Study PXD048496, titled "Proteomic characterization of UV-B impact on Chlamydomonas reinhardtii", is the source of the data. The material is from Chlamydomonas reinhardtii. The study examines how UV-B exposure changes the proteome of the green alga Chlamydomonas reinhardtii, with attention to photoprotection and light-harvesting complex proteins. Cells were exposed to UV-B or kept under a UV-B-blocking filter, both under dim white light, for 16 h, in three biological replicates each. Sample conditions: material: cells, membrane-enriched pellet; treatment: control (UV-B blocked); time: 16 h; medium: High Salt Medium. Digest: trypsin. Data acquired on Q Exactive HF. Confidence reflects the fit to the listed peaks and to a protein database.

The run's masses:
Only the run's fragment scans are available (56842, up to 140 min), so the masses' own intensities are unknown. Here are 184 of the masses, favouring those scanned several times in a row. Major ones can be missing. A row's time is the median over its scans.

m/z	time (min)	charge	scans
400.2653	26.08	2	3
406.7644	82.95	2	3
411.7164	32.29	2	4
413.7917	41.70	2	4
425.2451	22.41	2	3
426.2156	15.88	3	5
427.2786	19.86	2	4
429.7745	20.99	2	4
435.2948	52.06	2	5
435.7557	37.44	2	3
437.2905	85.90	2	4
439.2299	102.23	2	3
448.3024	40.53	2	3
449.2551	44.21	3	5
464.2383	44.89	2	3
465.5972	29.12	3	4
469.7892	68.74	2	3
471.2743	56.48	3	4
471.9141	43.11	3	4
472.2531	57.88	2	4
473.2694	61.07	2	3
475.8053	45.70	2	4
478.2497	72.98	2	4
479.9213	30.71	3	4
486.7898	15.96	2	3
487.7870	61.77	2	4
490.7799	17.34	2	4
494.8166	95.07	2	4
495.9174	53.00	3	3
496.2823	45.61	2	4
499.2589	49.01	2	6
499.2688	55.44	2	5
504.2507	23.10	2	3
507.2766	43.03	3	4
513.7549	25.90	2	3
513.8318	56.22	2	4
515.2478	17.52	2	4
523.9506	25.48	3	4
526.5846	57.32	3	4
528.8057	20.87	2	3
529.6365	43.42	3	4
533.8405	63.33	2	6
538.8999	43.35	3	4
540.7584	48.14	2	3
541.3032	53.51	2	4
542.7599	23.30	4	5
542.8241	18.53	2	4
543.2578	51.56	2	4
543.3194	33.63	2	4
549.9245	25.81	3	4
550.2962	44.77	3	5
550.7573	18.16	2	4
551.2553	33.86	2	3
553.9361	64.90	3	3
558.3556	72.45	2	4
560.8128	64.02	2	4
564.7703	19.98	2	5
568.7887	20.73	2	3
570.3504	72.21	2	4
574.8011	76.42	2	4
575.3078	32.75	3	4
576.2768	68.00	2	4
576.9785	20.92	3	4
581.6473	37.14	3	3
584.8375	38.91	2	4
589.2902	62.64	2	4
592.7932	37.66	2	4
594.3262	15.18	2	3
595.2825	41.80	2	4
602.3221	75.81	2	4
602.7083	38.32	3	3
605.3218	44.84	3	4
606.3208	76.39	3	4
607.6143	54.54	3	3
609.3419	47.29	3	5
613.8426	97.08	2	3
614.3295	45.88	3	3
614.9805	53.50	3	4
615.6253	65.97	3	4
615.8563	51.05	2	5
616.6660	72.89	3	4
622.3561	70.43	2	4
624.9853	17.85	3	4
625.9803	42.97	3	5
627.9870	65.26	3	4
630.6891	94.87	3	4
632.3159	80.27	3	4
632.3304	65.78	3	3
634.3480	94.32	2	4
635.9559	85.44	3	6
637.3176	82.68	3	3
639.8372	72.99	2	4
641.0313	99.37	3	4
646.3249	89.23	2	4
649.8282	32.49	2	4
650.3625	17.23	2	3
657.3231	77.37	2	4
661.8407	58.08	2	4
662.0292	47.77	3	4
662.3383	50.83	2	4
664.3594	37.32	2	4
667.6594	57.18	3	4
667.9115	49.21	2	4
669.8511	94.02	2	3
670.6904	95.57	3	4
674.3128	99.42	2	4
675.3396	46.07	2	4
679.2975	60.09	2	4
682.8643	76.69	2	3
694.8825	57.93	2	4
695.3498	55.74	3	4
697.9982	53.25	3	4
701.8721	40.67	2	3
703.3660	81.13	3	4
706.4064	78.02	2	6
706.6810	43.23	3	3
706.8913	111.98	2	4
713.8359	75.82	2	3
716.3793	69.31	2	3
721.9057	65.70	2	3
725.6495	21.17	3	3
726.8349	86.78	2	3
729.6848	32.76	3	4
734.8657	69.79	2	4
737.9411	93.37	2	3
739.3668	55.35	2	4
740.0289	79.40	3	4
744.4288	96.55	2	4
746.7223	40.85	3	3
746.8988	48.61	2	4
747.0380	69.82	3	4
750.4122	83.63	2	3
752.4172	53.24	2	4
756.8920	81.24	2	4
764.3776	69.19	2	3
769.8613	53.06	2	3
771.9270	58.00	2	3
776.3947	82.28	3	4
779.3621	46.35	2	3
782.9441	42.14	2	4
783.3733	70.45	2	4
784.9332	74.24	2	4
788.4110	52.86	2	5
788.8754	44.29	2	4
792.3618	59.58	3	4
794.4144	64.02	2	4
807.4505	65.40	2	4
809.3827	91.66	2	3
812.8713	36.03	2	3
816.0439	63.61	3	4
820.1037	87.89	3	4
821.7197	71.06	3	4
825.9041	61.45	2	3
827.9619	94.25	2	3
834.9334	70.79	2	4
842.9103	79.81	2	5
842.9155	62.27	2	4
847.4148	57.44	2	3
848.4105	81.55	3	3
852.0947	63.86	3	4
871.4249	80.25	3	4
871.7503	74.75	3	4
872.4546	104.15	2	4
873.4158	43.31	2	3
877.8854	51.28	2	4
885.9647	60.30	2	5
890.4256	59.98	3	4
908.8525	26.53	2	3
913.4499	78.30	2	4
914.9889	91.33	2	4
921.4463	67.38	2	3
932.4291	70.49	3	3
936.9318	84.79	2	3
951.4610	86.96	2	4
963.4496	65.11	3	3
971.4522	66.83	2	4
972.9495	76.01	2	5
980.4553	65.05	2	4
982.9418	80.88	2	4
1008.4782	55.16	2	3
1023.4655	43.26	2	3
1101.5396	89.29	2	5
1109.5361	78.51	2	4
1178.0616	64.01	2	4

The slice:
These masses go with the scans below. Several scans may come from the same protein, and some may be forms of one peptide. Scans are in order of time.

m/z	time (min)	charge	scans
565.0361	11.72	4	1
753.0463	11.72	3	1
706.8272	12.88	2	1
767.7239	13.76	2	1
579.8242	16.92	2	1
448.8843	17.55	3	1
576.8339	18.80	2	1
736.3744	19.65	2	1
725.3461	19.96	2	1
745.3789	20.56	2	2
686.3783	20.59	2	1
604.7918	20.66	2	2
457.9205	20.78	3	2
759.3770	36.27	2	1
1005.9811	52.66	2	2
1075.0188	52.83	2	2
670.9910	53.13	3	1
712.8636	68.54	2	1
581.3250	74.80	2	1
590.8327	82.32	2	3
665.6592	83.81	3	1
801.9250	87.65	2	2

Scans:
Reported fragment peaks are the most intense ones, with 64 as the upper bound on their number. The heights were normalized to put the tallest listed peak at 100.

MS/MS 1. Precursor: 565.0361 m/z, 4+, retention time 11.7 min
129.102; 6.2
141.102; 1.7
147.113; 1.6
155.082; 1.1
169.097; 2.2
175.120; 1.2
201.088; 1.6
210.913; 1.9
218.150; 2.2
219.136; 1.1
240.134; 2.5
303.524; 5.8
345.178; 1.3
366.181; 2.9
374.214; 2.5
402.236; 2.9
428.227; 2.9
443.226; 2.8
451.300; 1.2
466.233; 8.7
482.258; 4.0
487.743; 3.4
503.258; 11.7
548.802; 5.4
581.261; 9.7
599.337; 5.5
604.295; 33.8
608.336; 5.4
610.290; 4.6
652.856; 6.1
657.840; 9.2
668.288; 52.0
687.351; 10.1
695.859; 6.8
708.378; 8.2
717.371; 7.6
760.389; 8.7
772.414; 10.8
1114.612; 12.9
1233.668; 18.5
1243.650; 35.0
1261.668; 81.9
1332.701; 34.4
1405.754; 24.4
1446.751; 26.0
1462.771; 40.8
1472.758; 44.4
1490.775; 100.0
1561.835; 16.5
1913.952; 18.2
Ranking: {"EAARPAPRPVSEATGVSDTM[Oxidation]AK": 0.99}
Source protein: Uncharacterized protein (CHLRE_08g371650v5, A0A2K3DHB0)
Assigned peaks: 147.11 -> y1; 218.15 -> y2; 466.23 -> y4; 581.26 -> y5; 668.29 -> y6; 201.09 -> b2; 428.23 -> b4; 1261.67 -> b12; 1332.70 -> b13; 1490.78 -> b15; 129.10 -> y1-H2O; 402.24 -> y4-CH4SO; 604.30 -> y6-CH4SO; 760.39 -> y8-CH4SO; 1114.61 -> b11-H2O; 1243.65 -> b12-H2O; 708.38 -> b14-H2O²⁺; 1472.76 -> b15-H2O; 1233.67 -> a12; 1462.77 -> a15; 141.10 -> internal PA-CO; 169.10 -> internal PA; 345.18 -> internal TGVS

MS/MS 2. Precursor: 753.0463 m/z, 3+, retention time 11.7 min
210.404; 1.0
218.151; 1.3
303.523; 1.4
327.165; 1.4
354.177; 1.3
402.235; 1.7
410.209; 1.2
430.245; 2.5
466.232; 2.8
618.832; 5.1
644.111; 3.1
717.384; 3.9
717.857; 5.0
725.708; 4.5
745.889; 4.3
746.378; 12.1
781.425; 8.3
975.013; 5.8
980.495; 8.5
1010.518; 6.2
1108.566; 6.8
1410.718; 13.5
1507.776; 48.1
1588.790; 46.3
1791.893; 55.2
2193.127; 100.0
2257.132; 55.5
Ranking: {"EAARPAPRPVSEATGVSDTM[Oxidation]AK": 0.60}
Source protein: Uncharacterized protein (CHLRE_08g371650v5, A0A2K3DHB0), if the peptide is right
Assigned peaks: 218.15 -> y2; 466.23 -> y4; 717.38 -> b14²⁺; 745.89 -> b15²⁺; 1791.89 -> b18; 402.24 -> y4-CH4SO; 410.21 -> b4-H2O; 2257.13 -> precursor

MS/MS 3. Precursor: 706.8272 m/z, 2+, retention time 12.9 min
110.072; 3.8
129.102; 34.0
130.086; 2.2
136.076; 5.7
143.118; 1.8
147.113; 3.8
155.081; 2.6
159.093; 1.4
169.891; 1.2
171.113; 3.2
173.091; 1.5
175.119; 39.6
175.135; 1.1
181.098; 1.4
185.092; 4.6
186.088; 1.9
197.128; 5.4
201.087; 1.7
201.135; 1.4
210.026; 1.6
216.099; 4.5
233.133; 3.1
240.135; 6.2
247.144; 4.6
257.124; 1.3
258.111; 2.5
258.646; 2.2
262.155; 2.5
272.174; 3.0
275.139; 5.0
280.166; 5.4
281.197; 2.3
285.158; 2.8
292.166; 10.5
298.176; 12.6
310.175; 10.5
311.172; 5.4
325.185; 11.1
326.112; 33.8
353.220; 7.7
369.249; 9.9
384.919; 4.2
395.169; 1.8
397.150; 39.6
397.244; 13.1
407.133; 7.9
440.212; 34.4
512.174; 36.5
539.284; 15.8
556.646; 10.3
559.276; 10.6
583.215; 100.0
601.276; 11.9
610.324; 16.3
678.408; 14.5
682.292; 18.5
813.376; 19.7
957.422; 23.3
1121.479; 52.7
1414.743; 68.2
Ranking: {"YKPVQDVADAC[Trioxidation]R": 0.90}
Source protein: H(+)-exporting diphosphatase (CHLRE_09g394436v5, A8J0B0)
Assigned peaks: 175.12 -> y1; 326.11 -> y2; 397.15 -> y3; 512.17 -> y4; 583.22 -> y5; 682.29 -> y6; 1121.48 -> y10; 292.17 -> b2; 275.14 -> b2-NH3; 143.12 -> internal VA-CO; 171.11 -> internal VA; 197.13 -> internal PV; 258.11 -> internal ADA; 325.19 -> internal PVQ; 440.21 -> internal PVQD; 539.28 -> internal PVQDV; 610.32 -> internal PVQDVA; 136.08 -> Imm-Y

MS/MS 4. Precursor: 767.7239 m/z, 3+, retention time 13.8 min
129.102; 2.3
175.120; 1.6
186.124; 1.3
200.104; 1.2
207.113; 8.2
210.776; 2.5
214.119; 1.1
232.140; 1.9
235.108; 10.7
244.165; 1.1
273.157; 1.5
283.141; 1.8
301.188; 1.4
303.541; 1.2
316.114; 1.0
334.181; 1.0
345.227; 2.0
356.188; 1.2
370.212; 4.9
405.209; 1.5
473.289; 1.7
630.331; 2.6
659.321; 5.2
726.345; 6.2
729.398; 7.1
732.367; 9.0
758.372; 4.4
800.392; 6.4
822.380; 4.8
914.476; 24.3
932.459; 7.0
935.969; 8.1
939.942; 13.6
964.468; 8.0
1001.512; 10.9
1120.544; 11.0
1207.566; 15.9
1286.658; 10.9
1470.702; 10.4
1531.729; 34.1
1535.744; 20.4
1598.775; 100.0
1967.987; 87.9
Ranking: {"SFVPSGKPASGPSTSGQQQQIGR": 0.99}
Source protein: Peptidase C19 ubiquitin carboxyl-terminal hydrolase domain-containing protein (CHLRE_16g670850v5, A0A2K3CUI0)
Assigned peaks: 175.12 -> y1; 232.14 -> y2; 345.23 -> y3; 473.29 -> y4; 729.40 -> y6; 914.48 -> y8; 1001.51 -> y9; 1286.66 -> y12; 1598.78 -> y16; 935.97 -> y19²⁺; 1967.99 -> y20; 235.11 -> b2; 334.18 -> b3; 207.11 -> a2; 186.12 -> internal GK; 273.16 -> internal SGK

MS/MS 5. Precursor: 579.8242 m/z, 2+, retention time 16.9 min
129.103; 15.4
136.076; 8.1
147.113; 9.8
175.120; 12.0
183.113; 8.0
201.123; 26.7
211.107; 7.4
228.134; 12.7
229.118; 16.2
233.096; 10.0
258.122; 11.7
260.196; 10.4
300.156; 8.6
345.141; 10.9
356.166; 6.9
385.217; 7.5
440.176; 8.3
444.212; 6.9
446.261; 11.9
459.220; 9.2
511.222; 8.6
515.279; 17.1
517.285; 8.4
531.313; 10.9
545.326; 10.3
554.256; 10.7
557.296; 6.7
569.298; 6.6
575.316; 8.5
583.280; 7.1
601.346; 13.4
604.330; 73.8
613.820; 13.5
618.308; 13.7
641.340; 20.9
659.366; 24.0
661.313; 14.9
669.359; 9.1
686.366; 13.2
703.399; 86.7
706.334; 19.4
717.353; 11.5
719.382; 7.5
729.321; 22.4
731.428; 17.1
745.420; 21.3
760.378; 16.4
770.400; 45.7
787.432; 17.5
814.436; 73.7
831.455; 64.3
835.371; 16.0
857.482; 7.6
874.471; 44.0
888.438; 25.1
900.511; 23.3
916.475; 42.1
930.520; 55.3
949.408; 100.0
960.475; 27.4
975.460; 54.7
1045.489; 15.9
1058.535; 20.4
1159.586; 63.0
Ranking: {"EVVQVSQELK": 0.99}
Source protein: Uncharacterized protein (CHLRE_08g371650v5, A0A2K3DHB0)
Assigned peaks: 147.11 -> y1; 260.20 -> y2; 604.33 -> y5; 703.40 -> y6; 831.46 -> y7; 930.52 -> y8; 229.12 -> b2; 770.40 -> b7; 129.10 -> y1-H2O; 686.37 -> y6-NH3; 814.44 -> y7-NH3; 211.11 -> b2-H2O; 201.12 -> a2; 345.14 -> internal SQE

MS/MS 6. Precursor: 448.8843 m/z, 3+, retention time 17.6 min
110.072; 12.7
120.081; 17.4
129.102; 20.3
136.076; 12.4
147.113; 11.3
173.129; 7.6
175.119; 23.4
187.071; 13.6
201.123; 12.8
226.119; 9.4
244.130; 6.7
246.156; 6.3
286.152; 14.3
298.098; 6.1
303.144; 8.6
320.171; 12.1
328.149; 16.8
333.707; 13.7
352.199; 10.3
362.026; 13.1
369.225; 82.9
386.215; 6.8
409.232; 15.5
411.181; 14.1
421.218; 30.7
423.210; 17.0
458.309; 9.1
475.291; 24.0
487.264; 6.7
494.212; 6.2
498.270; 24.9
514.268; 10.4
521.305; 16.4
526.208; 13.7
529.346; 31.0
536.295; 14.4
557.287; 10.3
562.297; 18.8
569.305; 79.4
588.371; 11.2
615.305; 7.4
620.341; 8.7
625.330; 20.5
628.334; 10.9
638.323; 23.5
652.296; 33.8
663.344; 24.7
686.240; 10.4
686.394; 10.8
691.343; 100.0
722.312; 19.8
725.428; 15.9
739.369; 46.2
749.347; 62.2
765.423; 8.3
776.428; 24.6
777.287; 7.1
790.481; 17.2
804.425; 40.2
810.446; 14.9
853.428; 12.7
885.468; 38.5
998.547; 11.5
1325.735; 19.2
Ranking: {"AC[Carbamidomethyl]DLC[Carbamidomethyl]HITLNK": 0.90}
Source protein: Serine hydroxymethyltransferase (CHLRE_06g293950v5, A0A2K3DQH9)
Assigned peaks: 147.11 -> y1; 475.29 -> y4; 588.37 -> y5; 725.43 -> y6; 885.47 -> y7; 998.55 -> y8; 557.29 -> y9²⁺; 129.10 -> y1-H2O; 244.13 -> y2-NH3; 110.07 -> Imm-H

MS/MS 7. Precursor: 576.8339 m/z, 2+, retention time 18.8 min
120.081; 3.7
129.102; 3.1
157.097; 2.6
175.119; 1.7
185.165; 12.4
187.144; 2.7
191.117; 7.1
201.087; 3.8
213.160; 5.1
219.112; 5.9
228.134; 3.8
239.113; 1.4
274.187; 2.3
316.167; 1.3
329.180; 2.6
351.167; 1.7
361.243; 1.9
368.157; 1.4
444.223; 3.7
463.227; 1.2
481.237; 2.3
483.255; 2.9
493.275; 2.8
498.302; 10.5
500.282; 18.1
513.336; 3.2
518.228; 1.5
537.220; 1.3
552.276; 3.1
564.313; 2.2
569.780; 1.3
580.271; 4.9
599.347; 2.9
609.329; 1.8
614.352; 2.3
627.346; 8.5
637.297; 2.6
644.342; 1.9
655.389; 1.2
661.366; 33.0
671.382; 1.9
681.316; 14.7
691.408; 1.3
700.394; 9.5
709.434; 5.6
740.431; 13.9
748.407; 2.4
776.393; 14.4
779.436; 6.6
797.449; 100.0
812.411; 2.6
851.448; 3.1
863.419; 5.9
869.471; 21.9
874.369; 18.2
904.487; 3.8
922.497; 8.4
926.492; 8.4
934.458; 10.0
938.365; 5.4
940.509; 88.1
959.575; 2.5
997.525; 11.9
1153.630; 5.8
Ranking: {"VIAEIEHTLK": 0.99}
Source protein: H(+)-exporting diphosphatase (CHLRE_09g394436v5, A8J0B0)
Assigned peaks: 361.24 -> y3; 498.30 -> y4; 627.35 -> y5; 740.43 -> y6; 869.47 -> y7; 940.51 -> y8; 213.16 -> b2; 129.10 -> y1-H2O; 609.33 -> y5-H2O; 922.50 -> y8-H2O; 185.17 -> a2; 368.16 -> internal EHT; 481.24 -> internal IEHT

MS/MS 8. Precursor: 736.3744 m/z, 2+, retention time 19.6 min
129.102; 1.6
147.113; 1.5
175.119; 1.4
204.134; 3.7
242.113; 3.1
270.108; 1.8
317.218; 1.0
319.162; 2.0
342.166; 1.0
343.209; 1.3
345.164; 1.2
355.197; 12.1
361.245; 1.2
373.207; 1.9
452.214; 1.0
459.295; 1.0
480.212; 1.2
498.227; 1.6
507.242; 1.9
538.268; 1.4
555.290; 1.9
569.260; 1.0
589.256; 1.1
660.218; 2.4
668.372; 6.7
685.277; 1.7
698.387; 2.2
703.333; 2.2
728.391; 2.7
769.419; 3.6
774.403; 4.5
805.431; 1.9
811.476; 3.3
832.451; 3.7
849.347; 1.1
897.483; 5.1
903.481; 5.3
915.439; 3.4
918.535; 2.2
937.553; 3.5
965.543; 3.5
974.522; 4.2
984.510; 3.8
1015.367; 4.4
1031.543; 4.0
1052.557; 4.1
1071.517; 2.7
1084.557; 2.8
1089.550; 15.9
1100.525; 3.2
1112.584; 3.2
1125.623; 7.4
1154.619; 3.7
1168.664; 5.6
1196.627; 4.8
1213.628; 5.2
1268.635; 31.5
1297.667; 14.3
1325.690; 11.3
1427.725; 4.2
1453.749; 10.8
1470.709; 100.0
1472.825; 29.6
Ranking: {"TD[Dehydrated]ALDAAGNTTAAIGK": 0.70, "T[Dehydrated]DALDAAGNTTAAIGK": 0.15}
The peaks do not settle the modification site.
Source protein: H(+)-exporting diphosphatase (CHLRE_09g394436v5, A8J0B0)
Assigned peaks, taking the likeliest candidate: 147.11 -> y1; 204.13 -> y2; 317.22 -> y3; 459.30 -> y5; 832.45 -> y9; 903.48 -> y10; 974.52 -> y11; 1089.55 -> y12; 270.11 -> b3; 498.23 -> b5; 569.26 -> b6; 1268.64 -> b14; 129.10 -> y1-H2O; 480.21 -> b5-H2O; 242.11 -> a3

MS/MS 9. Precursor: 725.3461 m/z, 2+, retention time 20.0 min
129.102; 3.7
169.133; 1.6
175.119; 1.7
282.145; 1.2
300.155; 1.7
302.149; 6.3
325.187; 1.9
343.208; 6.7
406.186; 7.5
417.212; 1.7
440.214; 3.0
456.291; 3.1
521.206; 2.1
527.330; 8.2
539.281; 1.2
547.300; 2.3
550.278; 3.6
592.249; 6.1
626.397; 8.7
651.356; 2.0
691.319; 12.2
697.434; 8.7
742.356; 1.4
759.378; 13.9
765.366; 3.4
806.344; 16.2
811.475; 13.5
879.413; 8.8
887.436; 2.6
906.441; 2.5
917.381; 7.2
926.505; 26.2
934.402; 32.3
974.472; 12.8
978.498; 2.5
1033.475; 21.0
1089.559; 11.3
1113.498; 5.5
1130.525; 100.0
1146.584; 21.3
Ranking: {"[Formyl]-YKPVQDVADAC[Carbamidomethyl]R": 0.85}
Source protein: H(+)-exporting diphosphatase (CHLRE_09g394436v5, A8J0B0)
Assigned peaks: 175.12 -> y1; 406.19 -> y3; 592.25 -> y5; 691.32 -> y6; 806.34 -> y7; 934.40 -> y8; 1033.48 -> y9; 1130.53 -> y10; 417.21 -> b3; 917.38 -> y8-NH3; 1113.50 -> y10-NH3; 302.15 -> b2-H2O; 325.19 -> internal PVQ; 440.21 -> internal PVQD; 539.28 -> internal PVQDV

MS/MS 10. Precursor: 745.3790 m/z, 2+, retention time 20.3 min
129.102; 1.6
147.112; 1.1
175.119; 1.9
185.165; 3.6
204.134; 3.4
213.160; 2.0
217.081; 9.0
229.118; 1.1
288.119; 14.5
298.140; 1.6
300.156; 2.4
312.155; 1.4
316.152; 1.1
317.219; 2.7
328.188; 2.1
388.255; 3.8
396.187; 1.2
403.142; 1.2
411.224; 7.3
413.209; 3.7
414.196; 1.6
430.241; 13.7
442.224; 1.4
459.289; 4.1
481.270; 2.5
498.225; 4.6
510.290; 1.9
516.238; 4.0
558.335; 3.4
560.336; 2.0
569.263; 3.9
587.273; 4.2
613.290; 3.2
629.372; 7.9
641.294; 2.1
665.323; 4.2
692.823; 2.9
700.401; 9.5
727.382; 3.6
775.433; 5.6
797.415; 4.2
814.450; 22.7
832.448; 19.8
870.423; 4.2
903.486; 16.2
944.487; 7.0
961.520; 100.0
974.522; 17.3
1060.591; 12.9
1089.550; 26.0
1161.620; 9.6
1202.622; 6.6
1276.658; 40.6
Ranking: {"TDALDAAGNTTAAIGK": 0.99}
Source protein: H(+)-exporting diphosphatase (CHLRE_09g394436v5, A8J0B0)
Assigned peaks: 147.11 -> y1; 204.13 -> y2; 317.22 -> y3; 388.26 -> y4; 459.29 -> y5; 560.34 -> y6; 775.43 -> y8; 832.45 -> y9; 903.49 -> y10; 974.52 -> y11; 1089.55 -> y12; 1202.62 -> y13; 217.08 -> b2; 288.12 -> b3; 516.24 -> b5; 587.27 -> b6; 129.10 -> y1-H2O; 814.45 -> y9-H2O; 498.23 -> b5-H2O; 569.26 -> b6-H2O; 300.16 -> internal DAL

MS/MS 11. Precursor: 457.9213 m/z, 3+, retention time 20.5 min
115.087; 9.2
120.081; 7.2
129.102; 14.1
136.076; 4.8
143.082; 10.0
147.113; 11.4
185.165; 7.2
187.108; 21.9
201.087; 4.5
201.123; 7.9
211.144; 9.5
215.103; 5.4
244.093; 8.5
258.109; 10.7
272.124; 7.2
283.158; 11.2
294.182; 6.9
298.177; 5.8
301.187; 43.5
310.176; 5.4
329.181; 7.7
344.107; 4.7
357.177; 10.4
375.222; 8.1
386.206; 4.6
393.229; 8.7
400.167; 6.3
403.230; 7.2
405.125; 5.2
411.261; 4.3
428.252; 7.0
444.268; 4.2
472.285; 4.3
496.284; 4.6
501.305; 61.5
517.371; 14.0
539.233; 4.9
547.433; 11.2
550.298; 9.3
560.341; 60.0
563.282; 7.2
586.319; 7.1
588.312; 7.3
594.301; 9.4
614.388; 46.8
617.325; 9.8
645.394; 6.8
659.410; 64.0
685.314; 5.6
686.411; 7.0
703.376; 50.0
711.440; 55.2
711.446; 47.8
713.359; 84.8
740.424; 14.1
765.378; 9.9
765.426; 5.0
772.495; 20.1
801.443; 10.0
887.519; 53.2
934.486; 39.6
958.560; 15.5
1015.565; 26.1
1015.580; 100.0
Ranking: {"AADVGADLVGKVEK": 0.99}
Source protein: H(+)-exporting diphosphatase (CHLRE_09g394436v5, A8J0B0)
Assigned peaks: 147.11 -> y1; 375.22 -> y3; 560.34 -> y5; 659.41 -> y6; 772.50 -> y7; 887.52 -> y8; 444.27 -> y8²⁺; 958.56 -> y9; 1015.58 -> y10; 143.08 -> b2; 258.11 -> b3; 357.18 -> b4; 129.10 -> y1-H2O; 115.09 -> a2; 329.18 -> a4; 244.09 -> internal GAD; 272.12 -> internal DVG

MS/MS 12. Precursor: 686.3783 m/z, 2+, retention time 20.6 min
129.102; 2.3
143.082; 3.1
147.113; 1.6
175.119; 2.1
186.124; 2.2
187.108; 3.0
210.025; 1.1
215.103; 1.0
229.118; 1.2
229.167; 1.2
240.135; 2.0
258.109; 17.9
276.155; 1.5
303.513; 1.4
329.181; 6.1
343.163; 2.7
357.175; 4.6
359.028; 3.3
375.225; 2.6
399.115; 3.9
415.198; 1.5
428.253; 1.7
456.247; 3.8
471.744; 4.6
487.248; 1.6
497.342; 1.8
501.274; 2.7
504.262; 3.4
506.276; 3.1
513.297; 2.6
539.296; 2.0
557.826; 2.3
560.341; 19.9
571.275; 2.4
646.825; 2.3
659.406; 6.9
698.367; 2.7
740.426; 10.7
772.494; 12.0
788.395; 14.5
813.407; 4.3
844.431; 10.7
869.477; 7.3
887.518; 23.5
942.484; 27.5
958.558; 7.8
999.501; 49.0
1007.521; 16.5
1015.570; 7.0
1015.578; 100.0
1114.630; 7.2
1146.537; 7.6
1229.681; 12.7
Same neutral mass as scan 11, in a different charge state and at about the same time. Recurring here: that scan's y1, y3, y5, y6, y7, y8, y9 and y10.
Ranking: {"AADVGADLVGKVEK": 0.99}
Source protein: H(+)-exporting diphosphatase (CHLRE_09g394436v5, A8J0B0)
Assigned peaks: 147.11 -> y1; 276.16 -> y2; 375.23 -> y3; 560.34 -> y5; 659.41 -> y6; 772.49 -> y7; 887.52 -> y8; 958.56 -> y9; 1015.58 -> y10; 557.83 -> y11²⁺; 1229.68 -> y12; 143.08 -> b2; 258.11 -> b3; 357.18 -> b4; 129.10 -> y1-H2O; 329.18 -> a4; 186.12 -> internal GK; 187.11 -> internal DV-CO; 215.10 -> internal DV; 229.12 -> internal DL; 343.16 -> internal ADVG
Probable second peptide in the scan: LLM[Oxidation]GPGPANAYPR (2+), giving 175.12 -> y1; 506.28 -> y4; 942.48 -> y9; 999.50 -> y10; 1146.54 -> y11

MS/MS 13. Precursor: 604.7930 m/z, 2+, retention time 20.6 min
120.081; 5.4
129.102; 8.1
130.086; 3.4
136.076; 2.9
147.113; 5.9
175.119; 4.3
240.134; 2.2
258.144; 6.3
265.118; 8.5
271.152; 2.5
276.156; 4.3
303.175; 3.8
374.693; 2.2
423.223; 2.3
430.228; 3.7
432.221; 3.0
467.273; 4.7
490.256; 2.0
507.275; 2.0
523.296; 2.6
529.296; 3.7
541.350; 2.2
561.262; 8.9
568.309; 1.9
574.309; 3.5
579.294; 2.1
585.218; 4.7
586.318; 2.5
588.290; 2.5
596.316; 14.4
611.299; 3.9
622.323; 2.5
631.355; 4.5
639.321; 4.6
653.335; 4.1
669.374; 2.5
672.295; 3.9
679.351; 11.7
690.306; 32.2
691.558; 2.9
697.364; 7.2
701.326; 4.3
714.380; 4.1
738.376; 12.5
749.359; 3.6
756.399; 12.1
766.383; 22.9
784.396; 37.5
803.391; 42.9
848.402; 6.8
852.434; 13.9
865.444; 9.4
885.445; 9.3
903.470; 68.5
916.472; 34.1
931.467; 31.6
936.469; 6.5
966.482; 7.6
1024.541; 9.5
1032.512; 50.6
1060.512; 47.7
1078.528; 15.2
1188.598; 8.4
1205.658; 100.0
Ranking: {"EYLLEEEQR": 0.99}
Source protein: H(+)-exporting diphosphatase (CHLRE_09g394436v5, A8J0B0)
Assigned peaks: 175.12 -> y1; 303.18 -> y2; 432.22 -> y3; 561.26 -> y4; 690.31 -> y5; 803.39 -> y6; 916.47 -> y7; 672.30 -> y5-H2O; 265.12 -> a2; 136.08 -> Imm-Y

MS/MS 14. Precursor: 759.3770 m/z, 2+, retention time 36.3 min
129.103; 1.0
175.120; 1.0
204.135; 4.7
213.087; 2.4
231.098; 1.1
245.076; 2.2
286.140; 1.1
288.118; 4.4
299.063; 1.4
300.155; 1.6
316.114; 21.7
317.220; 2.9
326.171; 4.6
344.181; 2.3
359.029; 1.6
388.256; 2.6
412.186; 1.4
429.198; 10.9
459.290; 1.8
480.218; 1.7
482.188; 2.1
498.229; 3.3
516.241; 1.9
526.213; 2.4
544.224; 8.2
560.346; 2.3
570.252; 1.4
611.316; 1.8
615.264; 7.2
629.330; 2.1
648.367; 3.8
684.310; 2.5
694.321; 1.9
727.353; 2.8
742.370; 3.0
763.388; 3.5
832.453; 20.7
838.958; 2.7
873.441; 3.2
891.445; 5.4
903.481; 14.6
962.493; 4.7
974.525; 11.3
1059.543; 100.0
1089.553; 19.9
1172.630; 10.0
Compared with scan 10, this peptide measures about 28.00 Da heavier. The peaks in common include that scan's y3, y4, y5, y6, y9, y10, y11 and y12. Shifted by that mass: that scan's b2 to 245.08, b3 to 316.11, b5 to 544.22, b6 to 615.26.
Ranking: {"[Formyl]-TDALDAAGNTTAAIGK": 0.85}
Source protein: H(+)-exporting diphosphatase (CHLRE_09g394436v5, A8J0B0)
Assigned peaks: 204.14 -> y2; 317.22 -> y3; 388.26 -> y4; 459.29 -> y5; 560.35 -> y6; 832.45 -> y9; 903.48 -> y10; 974.53 -> y11; 1089.55 -> y12; 245.08 -> b2; 316.11 -> b3; 429.20 -> b4; 544.22 -> b5; 615.26 -> b6; 129.10 -> y1-H2O; 526.21 -> b5-H2O; 288.12 -> a3; 300.16 -> internal DAL

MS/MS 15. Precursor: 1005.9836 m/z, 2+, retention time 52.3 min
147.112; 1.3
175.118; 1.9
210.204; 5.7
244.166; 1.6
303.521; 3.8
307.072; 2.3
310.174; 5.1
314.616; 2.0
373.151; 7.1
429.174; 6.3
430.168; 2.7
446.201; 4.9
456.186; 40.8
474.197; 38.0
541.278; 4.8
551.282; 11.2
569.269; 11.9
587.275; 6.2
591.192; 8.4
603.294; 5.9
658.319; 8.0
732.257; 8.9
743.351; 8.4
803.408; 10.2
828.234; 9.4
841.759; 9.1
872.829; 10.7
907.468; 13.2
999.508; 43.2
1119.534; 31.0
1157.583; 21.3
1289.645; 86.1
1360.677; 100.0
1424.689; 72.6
Ranking: {"[Gln->pyro-Glu]-QFNTIAGLM[Oxidation]EGTARPDYK": 0.90}
Source protein: H(+)-exporting diphosphatase (CHLRE_09g394436v5, A8J0B0)
Assigned peaks: 147.11 -> y1; 310.17 -> y2; 907.47 -> y8; 1424.69 -> y13; 373.15 -> b3; 474.20 -> b4; 587.28 -> b5; 658.32 -> b6; 1119.53 -> y10-CH4SO; 1289.65 -> y12-CH4SO; 1360.68 -> y13-CH4SO; 456.19 -> b4-H2O; 569.27 -> b5-H2O; 446.20 -> a4

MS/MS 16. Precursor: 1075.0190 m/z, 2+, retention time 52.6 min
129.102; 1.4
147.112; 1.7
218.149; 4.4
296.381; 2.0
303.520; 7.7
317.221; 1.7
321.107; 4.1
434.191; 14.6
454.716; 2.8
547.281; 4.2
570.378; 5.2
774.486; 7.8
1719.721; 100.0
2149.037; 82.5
Ranking: {"[Formyl]-EYLLEEEQRGGEEEIVAK": 0.40}
Source protein: H(+)-exporting diphosphatase (CHLRE_09g394436v5, A8J0B0), if the peptide is right
Assigned peaks: 147.11 -> y1; 218.15 -> y2; 317.22 -> y3; 321.11 -> b2; 434.19 -> b3; 547.28 -> b4; 1719.72 -> b14; 129.10 -> y1-H2O; 2149.04 -> precursor

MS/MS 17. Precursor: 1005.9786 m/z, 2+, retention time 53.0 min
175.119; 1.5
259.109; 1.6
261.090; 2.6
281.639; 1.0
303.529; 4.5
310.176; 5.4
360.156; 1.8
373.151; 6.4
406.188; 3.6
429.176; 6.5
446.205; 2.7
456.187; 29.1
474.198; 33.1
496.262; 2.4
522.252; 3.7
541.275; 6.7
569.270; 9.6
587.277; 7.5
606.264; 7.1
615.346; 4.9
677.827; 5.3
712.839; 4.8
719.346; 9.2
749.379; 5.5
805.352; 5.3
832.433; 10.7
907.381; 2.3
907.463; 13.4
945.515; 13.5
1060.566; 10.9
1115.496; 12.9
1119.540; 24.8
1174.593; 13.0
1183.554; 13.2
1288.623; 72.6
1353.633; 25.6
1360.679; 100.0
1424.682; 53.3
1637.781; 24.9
The same precursor as scan 15. The peaks in common include scan 15's b3, b4, b5, y2, y8 and y13.
Ranking: {"[Gln->pyro-Glu]-QFNTIAGLM[Oxidation]EGTARPDYK": 0.99}
Source protein: H(+)-exporting diphosphatase (CHLRE_09g394436v5, A8J0B0)
Assigned peaks: 310.18 -> y2; 522.25 -> y4; 907.46 -> y8; 1183.55 -> y10; 1353.63 -> y12; 1424.68 -> y13; 712.84 -> y13²⁺; 259.11 -> b2; 373.15 -> b3; 474.20 -> b4; 587.28 -> b5; 832.43 -> y7-H2O; 1119.54 -> y10-CH4SO; 1360.68 -> y13-CH4SO; 456.19 -> b4-H2O; 569.27 -> b5-H2O; 1637.78 -> b16-CH4SO; 446.21 -> a4
Probable second peptide in the scan: MEVSNYNNDILLAEAC[Carbamidomethyl]R (2+), giving 175.12 -> y1; 261.09 -> b2; 360.16 -> b3; 406.19 -> y3; 606.26 -> y5; 719.35 -> y6; 945.52 -> y8; 1174.59 -> y10; 1288.62 -> y11

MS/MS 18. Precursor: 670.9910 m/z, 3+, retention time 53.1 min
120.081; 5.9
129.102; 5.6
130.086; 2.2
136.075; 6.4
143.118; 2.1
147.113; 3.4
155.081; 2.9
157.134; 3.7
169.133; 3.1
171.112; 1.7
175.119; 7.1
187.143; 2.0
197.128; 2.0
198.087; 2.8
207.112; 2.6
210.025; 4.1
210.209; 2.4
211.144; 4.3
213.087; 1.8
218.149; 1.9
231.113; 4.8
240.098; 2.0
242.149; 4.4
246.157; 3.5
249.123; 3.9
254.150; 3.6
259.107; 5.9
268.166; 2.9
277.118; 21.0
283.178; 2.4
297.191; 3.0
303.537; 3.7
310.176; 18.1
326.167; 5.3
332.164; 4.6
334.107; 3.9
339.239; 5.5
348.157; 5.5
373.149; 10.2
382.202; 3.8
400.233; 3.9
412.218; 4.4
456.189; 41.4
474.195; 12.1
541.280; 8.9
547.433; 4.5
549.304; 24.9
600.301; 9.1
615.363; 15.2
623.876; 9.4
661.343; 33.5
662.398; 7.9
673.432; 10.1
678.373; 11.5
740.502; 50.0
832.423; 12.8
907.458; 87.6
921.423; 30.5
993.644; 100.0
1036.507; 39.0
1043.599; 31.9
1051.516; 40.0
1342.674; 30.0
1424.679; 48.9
The same neutral mass as scan 15, at another charge. Recurring here: that scan's b3, b4, y1, y2, y8 and y13.
Ranking: {"[Gln->pyro-Glu]-QFNTIAGLM[Oxidation]EGTARPDYK": 0.90}
Source protein: H(+)-exporting diphosphatase (CHLRE_09g394436v5, A8J0B0)
Assigned peaks: 147.11 -> y1; 310.18 -> y2; 907.46 -> y8; 1036.51 -> y9; 1424.68 -> y13; 259.11 -> b2; 373.15 -> b3; 474.20 -> b4; 129.10 -> y1-H2O; 130.09 -> y1-NH3; 832.42 -> y7-H2O; 456.19 -> b4-H2O; 231.11 -> a2; 242.15 -> internal IAG; 334.11 -> internal M[Oxidation]EG; 120.08 -> Imm-F; 136.08 -> Imm-Y

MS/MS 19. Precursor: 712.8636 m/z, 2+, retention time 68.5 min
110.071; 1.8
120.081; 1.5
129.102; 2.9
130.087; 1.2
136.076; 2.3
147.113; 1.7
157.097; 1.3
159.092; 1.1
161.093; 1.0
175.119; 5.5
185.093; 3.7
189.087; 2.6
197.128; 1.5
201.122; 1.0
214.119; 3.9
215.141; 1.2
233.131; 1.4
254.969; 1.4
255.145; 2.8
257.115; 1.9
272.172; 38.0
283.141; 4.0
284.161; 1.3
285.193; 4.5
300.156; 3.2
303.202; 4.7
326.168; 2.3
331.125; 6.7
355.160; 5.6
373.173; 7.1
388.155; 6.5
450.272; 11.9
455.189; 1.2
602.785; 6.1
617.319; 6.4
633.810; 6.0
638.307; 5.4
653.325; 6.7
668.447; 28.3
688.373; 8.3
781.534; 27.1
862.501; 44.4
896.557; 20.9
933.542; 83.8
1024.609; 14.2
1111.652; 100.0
Ranking: {"[Formyl]-IDMIHSSILDPR": 0.40}
Source protein: H(+)-exporting diphosphatase (CHLRE_09g394436v5, A8J0B0), if the peptide is right
Assigned peaks: 175.12 -> y1; 272.17 -> y2; 257.12 -> b2; 388.16 -> b3; 638.31 -> b5; 255.15 -> y2-NH3; 633.81 -> y11-NH3²⁺; 110.07 -> Imm-H

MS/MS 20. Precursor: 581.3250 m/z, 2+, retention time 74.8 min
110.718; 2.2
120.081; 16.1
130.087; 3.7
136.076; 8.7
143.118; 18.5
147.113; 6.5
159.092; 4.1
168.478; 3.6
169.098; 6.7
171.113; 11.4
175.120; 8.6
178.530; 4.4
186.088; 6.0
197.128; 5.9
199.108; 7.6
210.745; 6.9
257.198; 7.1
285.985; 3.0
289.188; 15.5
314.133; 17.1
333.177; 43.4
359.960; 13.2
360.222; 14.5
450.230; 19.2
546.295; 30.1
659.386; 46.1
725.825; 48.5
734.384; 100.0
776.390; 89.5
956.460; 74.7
Ranking: {"GLANFIWAAAK": 0.99}
Source protein: Uncharacterized protein (CHLRE_09g395880v5, A0A2K3DEJ5)
Assigned peaks: 147.11 -> y1; 289.19 -> y3; 360.22 -> y4; 546.30 -> y5; 659.39 -> y6; 171.11 -> b2; 130.09 -> y1-NH3; 143.12 -> a2; 120.08 -> Imm-F; 159.09 -> Imm-W

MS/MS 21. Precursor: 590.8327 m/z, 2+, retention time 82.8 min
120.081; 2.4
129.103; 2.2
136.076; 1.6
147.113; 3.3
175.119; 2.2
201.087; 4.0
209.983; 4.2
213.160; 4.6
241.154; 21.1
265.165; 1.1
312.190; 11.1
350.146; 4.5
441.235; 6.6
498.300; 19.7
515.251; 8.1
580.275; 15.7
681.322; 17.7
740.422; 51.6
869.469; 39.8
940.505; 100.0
Compared with scan 7, this peptide measures about 28.00 Da heavier. Recurring here: scan 7's y4, y6, y7 and y8. Shifted by that mass: that scan's b2 to 241.15.
Ranking: {"[Formyl]-VIAEIEHTLK": 0.85}
Source protein: H(+)-exporting diphosphatase (CHLRE_09g394436v5, A8J0B0)
Assigned peaks: 147.11 -> y1; 498.30 -> y4; 740.42 -> y6; 869.47 -> y7; 940.51 -> y8; 241.15 -> b2; 312.19 -> b3; 441.24 -> b4; 129.10 -> y1-H2O; 213.16 -> a2; 201.09 -> internal AE

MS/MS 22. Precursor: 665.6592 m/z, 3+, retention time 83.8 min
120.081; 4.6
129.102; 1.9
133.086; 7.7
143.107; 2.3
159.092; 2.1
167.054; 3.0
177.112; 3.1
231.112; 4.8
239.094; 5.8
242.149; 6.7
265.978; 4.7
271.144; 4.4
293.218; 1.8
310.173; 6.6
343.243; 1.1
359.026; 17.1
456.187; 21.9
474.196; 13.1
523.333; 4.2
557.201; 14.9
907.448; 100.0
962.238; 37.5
Against scan 17, this peptide measures about 15.99 Da lighter. Recurring here: scan 17's b4, y2 and y8.
Ranking: {"[Gln->pyro-Glu]-QFNTIAGLMEGTARPDYK": 0.60}
Source protein: H(+)-exporting diphosphatase (CHLRE_09g394436v5, A8J0B0), if the peptide is right
Assigned peaks: 310.17 -> y2; 907.45 -> y8; 474.20 -> b4; 129.10 -> y1-H2O; 456.19 -> b4-H2O; 231.11 -> a2; 242.15 -> internal IAG; 120.08 -> Imm-F

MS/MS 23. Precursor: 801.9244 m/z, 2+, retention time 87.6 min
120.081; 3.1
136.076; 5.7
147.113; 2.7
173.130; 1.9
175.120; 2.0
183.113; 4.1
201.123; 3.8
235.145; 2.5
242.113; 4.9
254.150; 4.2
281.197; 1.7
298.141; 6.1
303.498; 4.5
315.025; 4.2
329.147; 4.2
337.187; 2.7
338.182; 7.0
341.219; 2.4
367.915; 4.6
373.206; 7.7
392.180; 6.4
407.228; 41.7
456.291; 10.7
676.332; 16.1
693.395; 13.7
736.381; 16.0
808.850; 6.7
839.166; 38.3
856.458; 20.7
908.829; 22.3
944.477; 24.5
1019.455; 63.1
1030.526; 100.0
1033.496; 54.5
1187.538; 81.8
Ranking: {"ISATSIFFESLPYK": 0.90}
Source protein: Serine hydroxymethyltransferase (CHLRE_06g293950v5, A0A2K3DQH9)
Assigned peaks: 147.11 -> y1; 407.23 -> y3; 736.38 -> y6; 1030.53 -> y8; 201.12 -> b2; 373.21 -> b4; 183.11 -> b2-H2O; 254.15 -> b3-H2O; 173.13 -> a2; 120.08 -> Imm-F; 136.08 -> Imm-Y

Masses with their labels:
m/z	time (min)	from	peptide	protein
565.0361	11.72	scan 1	EAARPAPRPVSEATGVSDTM[Oxidation]AK	Uncharacterized protein (A0A2K3DHB0)
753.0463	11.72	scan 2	EAARPAPRPVSEATGVSDTM[Oxidation]AK (uncertain)	Uncharacterized protein (A0A2K3DHB0), if the peptide is right
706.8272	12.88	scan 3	YKPVQDVADAC[Trioxidation]R	H(+)-exporting diphosphatase (A8J0B0)
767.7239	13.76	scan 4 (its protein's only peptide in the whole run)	SFVPSGKPASGPSTSGQQQQIGR	Peptidase C19 ubiquitin carboxyl-terminal hydrolase domain-containing protein (A0A2K3CUI0) (rests on one peptide)
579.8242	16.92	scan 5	EVVQVSQELK	Uncharacterized protein (A0A2K3DHB0)
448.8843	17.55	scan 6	AC[Carbamidomethyl]DLC[Carbamidomethyl]HITLNK	Serine hydroxymethyltransferase (A0A2K3DQH9)
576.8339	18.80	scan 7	VIAEIEHTLK	H(+)-exporting diphosphatase (A8J0B0)
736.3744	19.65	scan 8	TD[Dehydrated]ALDAAGNTTAAIGK (site uncertain)	H(+)-exporting diphosphatase (A8J0B0)
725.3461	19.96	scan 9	[Formyl]-YKPVQDVADAC[Carbamidomethyl]R	H(+)-exporting diphosphatase (A8J0B0)
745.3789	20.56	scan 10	TDALDAAGNTTAAIGK	H(+)-exporting diphosphatase (A8J0B0)
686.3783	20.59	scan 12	AADVGADLVGKVEK	H(+)-exporting diphosphatase (A8J0B0)
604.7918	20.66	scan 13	EYLLEEEQR	H(+)-exporting diphosphatase (A8J0B0)
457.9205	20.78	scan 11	AADVGADLVGKVEK	H(+)-exporting diphosphatase (A8J0B0)
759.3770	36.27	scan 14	[Formyl]-TDALDAAGNTTAAIGK	H(+)-exporting diphosphatase (A8J0B0)
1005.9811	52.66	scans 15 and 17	[Gln->pyro-Glu]-QFNTIAGLM[Oxidation]EGTARPDYK	H(+)-exporting diphosphatase (A8J0B0)
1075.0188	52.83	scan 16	[Formyl]-EYLLEEEQRGGEEEIVAK (only a guess)	H(+)-exporting diphosphatase (A8J0B0), if the peptide is right
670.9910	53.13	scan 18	[Gln->pyro-Glu]-QFNTIAGLM[Oxidation]EGTARPDYK	H(+)-exporting diphosphatase (A8J0B0)
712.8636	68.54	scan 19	[Formyl]-IDMIHSSILDPR (only a guess)	H(+)-exporting diphosphatase (A8J0B0), if the peptide is right
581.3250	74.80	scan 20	GLANFIWAAAK	Uncharacterized protein (A0A2K3DEJ5)
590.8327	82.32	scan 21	[Formyl]-VIAEIEHTLK	H(+)-exporting diphosphatase (A8J0B0)
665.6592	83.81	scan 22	[Gln->pyro-Glu]-QFNTIAGLMEGTARPDYK (uncertain)	H(+)-exporting diphosphatase (A8J0B0), if the peptide is right
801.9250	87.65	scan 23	ISATSIFFESLPYK	Serine hydroxymethyltransferase (A0A2K3DQH9)

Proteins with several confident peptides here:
- Scans 1 and 5: 2 peptides of Uncharacterized protein (CHLRE_08g371650v5, A0A2K3DHB0). These scans cover residues 121-130 and 144-165 of its 253 residues. Scan 2 may belong here too.
- Scans 3, 7, 8, 9, 10, 11, 12, 13, 14, 15, 17, 18 and 21: 6 peptides of H(+)-exporting diphosphatase (CHLRE_09g394436v5, A8J0B0). These scans cover residues 48-56, 233-246, 335-344, 419-430, 515-530 and 602-619 of its 763 residues. Scans 16, 19 and 22 may belong here too.
- Scans 6 and 23: 2 peptides of Serine hydroxymethyltransferase (CHLRE_06g293950v5, A0A2K3DQH9). These scans cover residues 162-175 and 381-391 of its 488 residues.